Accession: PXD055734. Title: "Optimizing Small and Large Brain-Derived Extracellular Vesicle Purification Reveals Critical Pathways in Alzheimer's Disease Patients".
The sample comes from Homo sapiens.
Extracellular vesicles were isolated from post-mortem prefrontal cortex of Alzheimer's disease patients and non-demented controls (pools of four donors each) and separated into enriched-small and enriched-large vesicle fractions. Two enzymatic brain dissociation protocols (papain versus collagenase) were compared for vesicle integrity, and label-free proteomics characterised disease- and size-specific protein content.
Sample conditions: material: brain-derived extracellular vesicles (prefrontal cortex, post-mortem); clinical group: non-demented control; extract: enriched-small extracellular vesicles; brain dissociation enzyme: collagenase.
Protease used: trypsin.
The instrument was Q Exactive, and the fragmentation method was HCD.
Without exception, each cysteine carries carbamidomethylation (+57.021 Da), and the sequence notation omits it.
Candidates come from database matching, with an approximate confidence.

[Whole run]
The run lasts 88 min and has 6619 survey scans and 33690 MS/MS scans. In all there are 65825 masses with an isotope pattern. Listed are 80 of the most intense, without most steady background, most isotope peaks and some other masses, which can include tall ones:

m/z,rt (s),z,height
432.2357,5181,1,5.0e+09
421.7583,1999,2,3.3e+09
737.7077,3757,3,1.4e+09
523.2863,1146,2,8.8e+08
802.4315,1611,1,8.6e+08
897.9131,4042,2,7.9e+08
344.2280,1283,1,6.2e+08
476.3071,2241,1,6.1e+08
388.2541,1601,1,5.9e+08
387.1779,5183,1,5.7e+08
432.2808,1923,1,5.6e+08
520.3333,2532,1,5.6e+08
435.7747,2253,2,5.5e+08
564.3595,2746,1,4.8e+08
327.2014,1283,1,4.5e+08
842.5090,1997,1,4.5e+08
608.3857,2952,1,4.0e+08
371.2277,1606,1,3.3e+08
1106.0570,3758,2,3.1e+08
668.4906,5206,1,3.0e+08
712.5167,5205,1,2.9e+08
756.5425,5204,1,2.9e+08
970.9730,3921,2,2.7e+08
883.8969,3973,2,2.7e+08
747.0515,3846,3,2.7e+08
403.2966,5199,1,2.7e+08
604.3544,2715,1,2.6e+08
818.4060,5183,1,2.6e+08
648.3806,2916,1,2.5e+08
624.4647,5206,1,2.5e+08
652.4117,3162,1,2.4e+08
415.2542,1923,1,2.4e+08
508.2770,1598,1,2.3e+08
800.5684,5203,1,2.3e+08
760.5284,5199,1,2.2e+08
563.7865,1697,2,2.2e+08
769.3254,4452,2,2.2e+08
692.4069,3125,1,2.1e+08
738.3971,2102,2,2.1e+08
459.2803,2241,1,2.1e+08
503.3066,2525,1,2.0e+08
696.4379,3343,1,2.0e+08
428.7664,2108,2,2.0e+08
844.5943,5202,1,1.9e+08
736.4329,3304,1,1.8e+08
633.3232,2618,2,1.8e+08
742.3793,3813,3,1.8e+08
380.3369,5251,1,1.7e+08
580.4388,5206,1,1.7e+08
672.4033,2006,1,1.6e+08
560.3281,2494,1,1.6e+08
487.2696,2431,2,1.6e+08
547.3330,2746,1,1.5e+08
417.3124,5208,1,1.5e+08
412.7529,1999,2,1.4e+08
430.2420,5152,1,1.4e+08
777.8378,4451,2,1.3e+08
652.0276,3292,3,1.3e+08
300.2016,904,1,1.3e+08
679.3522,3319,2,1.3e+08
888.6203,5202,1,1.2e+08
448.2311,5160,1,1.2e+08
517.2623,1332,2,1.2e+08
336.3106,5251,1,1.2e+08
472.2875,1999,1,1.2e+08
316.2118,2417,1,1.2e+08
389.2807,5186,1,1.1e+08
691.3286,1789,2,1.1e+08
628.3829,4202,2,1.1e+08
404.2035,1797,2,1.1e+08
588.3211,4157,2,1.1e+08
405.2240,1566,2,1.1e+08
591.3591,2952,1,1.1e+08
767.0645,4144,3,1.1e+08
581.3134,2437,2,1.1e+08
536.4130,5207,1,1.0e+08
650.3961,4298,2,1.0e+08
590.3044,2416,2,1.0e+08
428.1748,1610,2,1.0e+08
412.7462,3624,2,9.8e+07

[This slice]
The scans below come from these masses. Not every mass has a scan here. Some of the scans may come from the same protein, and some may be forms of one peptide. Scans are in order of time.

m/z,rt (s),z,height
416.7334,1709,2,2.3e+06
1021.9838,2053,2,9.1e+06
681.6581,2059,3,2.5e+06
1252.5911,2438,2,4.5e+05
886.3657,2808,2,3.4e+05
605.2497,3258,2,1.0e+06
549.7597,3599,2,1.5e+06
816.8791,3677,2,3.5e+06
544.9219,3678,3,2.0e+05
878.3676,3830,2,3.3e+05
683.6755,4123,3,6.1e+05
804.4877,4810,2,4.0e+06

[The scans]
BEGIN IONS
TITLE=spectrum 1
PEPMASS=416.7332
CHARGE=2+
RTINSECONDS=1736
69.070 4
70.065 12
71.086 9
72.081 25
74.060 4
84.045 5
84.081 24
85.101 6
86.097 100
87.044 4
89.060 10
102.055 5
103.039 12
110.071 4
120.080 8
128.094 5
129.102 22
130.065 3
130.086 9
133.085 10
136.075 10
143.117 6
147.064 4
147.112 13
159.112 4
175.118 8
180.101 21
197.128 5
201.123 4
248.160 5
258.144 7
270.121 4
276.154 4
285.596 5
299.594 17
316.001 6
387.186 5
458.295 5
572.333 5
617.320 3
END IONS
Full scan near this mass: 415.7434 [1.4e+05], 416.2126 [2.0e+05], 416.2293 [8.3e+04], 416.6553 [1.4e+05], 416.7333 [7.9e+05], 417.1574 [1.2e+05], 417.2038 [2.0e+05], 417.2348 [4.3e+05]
Peak annotations: 147.112: y1+ | 248.160: y2+ | 458.295: y4+ | 572.333: y5+ | 129.102: y1-H2O+ | 130.086: y1-NH3+ | 197.128: b2-CH4SO+ | 70.065: P immonium | 74.060: T immonium | 84.081: K-NH3 immonium | 86.097: L/I immonium
Sequence: LM[Oxidation]NPLTK
Certainty: near certain
Other possibilities: none close

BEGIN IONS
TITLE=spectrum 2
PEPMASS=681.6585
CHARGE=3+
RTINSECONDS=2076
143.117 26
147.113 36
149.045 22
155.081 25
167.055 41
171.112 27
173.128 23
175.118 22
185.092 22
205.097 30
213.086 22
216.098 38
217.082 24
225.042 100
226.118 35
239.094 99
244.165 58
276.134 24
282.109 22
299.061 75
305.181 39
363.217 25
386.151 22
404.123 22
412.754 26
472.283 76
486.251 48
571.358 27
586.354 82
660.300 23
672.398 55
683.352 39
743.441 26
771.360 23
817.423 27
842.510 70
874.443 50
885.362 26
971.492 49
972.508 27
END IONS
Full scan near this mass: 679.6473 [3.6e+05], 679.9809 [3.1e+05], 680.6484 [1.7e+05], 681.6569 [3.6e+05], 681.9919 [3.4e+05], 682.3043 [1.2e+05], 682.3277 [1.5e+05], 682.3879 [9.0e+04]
Peak annotations: 147.113: y1+ | 305.181: y3+ | 586.354: y6+ | 817.423: y8+ | 874.443: y9+ | 971.492: y10+ | 486.251: y10++ | 205.097: b2+ | 276.134: b3+ | 660.300: b7+ | 226.118: internal APG | 386.151: internal PGAC
Sequence: FGAEPSAPGGGGSPGACPALGTK
Certainty: very likely
Other possibilities: none close

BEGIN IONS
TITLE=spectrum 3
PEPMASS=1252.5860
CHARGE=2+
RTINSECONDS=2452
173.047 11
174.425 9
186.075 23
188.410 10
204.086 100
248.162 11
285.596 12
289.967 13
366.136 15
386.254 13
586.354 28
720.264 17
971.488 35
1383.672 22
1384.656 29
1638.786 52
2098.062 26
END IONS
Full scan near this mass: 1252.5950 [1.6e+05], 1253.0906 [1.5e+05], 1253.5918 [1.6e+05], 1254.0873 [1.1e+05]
Peak annotations: 248.162: y2+ | 586.354: y6+ | 971.488: y10+ | 1383.672: y16+ | 1638.786: y19+
Sequence: ISSSSFGAEPSAPGGGGSPGACPALGTK
Certainty: toss-up
Other possibilities: none close

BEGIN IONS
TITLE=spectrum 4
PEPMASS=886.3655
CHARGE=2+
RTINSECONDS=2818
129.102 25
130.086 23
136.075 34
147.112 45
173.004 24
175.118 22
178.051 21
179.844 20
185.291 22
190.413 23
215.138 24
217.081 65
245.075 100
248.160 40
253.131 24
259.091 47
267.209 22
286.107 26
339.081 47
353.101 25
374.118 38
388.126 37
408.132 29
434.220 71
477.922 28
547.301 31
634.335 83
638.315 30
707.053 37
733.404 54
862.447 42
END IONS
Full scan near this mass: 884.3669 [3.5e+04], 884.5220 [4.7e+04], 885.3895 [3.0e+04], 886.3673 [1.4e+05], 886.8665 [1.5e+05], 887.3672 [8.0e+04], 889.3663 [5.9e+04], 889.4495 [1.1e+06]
Peak annotations: 147.112: y1+ | 248.160: y2+ | 434.220: y4+ | 547.301: y5+ | 634.335: y6+ | 733.404: y7+ | 862.447: y8+ | 245.075: b2+ | 374.118: b3+ | 129.102: y1-H2O+ | 130.086: y1-NH3+ | 217.081: a2+ | 259.091: internal EE
Sequence: DEEEEM[Oxidation]MEVSLDATK
Certainty: likely
Other possibilities: DEEEEMM[Oxidation]EVSLDATK - long shot
The doubt is over which residue is modified.

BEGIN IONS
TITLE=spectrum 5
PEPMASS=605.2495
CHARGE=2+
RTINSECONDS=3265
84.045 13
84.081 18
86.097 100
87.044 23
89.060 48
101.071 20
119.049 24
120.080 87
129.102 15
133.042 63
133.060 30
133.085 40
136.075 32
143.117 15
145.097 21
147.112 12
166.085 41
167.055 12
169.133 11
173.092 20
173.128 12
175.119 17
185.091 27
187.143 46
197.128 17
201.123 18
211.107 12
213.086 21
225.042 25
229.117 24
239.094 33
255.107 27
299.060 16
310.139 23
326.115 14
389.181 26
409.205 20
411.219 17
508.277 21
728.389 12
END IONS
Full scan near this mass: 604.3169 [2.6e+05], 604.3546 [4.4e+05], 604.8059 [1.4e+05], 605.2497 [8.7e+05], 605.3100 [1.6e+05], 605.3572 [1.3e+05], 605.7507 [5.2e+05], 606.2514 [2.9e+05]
Peak annotations: 166.085: y1+ | 326.115: y2+ | 213.086: b2+ | 310.139: b3+ | 409.205: b4+ | 508.277: b5+ | 185.091: a2+ | 411.219: internal PVVD | 120.080: F immonium | 133.042: C(cam) immonium
Sequence: DPPVVDCTCF
Certainty: near certain
Other possibilities: none close

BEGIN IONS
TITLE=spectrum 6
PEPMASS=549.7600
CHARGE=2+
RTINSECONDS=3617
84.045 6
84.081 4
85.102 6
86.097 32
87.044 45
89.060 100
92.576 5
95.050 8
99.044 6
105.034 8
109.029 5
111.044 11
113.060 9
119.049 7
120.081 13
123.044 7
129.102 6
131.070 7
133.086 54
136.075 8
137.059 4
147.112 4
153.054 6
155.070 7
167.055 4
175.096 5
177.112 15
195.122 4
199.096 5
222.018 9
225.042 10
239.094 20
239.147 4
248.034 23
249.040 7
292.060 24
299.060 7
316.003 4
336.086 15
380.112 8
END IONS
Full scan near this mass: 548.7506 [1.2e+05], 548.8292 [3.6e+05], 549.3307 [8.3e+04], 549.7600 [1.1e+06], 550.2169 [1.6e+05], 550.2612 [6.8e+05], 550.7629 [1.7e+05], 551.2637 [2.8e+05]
Peak annotations: no ion series assigned
Sequence: unknown

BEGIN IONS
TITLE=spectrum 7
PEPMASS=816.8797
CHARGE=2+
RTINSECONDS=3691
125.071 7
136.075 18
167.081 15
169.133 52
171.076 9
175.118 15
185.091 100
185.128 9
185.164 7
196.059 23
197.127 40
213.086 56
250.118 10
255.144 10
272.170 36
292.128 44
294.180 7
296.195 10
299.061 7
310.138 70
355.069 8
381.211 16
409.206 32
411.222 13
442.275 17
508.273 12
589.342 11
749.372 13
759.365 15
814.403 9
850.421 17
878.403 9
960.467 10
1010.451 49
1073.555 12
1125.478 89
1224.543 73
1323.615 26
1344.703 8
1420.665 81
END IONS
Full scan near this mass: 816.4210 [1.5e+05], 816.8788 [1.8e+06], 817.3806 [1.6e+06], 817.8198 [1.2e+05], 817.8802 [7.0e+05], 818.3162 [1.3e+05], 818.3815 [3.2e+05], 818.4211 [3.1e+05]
Relative to scan 5, the neutral mass is about 423.26 Da heavier. Recurring here: scan 5's b2+, b3+, b4+ and b5+. Moved by the same mass: scan 5's y1+ to 589.342 (y5+ here), y2+ to 749.372 (y6+ here).
Peak annotations: 175.118: y1+ | 272.170: y2+ | 442.275: y4+ | 589.342: y5+ | 749.372: y6+ | 850.421: y7+ | 1010.451: y8+ | 1125.478: y9+ | 1224.543: y10+ | 1323.615: y11+ | 1420.665: y12+ | 759.365: y13++ | 213.086: b2+ | 310.138: b3+ | 409.206: b4+ | 508.273: b5+ | 255.144: y2-NH3+ | 292.128: b3-H2O+ | 185.091: a2+ | 381.211: a4+ | 169.133: internal PV-CO | 197.127: internal PV | 294.180: internal PPV | 296.195: internal PVV | 411.222: internal PVVD
Sequence: DPPVVDCTCFGLPR
Certainty: near certain
Other possibilities: none close

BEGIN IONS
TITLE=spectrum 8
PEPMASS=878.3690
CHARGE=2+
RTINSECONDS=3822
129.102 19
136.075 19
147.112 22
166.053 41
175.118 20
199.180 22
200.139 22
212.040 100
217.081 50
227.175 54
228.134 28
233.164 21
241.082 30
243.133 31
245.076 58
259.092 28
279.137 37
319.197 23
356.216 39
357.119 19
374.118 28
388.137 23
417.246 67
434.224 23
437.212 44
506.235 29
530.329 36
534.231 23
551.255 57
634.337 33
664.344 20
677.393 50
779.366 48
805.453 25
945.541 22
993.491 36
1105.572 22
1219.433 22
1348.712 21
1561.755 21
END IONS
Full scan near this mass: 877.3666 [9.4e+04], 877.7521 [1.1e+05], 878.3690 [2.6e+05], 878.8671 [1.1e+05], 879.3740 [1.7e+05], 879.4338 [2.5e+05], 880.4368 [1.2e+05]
Peak annotations: 147.112: y1+ | 319.197: y3+ | 434.224: y4+ | 634.337: y6+ | 993.491: y9+ | 245.076: b2+ | 374.118: b3+ | 129.102: y1-H2O+ | 217.081: a2+ | 388.137: internal EEE
Sequence: DEEEEMMEVSLDATK
Certainty: near certain
Other possibilities: none close

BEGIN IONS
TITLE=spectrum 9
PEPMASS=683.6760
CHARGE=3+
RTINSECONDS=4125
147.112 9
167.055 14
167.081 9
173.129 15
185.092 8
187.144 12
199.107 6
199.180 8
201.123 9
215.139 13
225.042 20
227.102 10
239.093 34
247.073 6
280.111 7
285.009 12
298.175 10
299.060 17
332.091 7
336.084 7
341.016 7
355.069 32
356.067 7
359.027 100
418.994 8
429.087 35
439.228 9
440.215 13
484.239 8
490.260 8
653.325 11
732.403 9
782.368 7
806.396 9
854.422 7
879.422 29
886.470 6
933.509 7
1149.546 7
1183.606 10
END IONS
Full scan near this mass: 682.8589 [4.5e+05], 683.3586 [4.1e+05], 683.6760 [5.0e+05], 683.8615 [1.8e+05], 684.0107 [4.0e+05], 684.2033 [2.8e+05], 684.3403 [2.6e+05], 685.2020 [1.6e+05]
Peak annotations: 147.112: y1+ | 490.260: y5+ | 653.325: y6+ | 782.368: y7+ | 879.422: y8+ | 440.215: y8++ | 215.139: b2+ | 439.228: b4+ | 732.403: b7-H2O+ | 187.144: a2+ | 298.175: internal SPL
Sequence: ITHSPLTICFPEYTGANK
Certainty: very likely
Other possibilities: none close

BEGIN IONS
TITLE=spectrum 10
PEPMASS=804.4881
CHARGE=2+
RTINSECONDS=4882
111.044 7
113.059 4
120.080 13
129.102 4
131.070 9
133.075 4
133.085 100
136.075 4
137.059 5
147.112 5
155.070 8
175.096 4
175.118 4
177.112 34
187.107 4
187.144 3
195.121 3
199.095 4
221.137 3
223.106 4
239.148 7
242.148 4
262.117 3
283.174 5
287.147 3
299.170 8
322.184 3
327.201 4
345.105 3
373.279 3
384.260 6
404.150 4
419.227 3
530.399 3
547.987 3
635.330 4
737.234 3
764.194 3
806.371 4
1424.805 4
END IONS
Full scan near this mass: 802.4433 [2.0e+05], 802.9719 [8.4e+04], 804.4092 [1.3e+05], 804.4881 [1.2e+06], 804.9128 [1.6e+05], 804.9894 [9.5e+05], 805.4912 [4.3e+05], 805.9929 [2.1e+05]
Peak annotations: no ion series assigned
Sequence: unidentified

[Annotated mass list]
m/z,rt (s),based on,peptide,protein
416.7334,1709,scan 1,LM[Oxidation]NPLTK,SLC17A7
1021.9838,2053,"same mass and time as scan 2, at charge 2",FGAEPSAPGGGGSPGACPALGTK,RTN3
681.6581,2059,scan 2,FGAEPSAPGGGGSPGACPALGTK,RTN3
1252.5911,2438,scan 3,ISSSSFGAEPSAPGGGGSPGACPALGTK (uncertain),"RTN3, if the peptide is right"
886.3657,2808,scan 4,DEEEEM[Oxidation]MEVSLDATK (site uncertain),TNR
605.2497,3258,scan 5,DPPVVDCTCF,SLC17A7
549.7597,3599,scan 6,no label,-
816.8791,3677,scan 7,DPPVVDCTCFGLPR,SLC17A7
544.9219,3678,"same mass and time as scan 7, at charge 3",DPPVVDCTCFGLPR,SLC17A7
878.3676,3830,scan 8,DEEEEMMEVSLDATK,TNR
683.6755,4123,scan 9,ITHSPLTICFPEYTGANK,GNAI2
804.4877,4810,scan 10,no label,-

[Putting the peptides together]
- Scans 1, 5 and 7: 3 peptides of Vesicular glutamate transporter 1 (SLC17A7, Q9P2U7). These scans cover residues 48-61 and 284-290 of its 560 residues.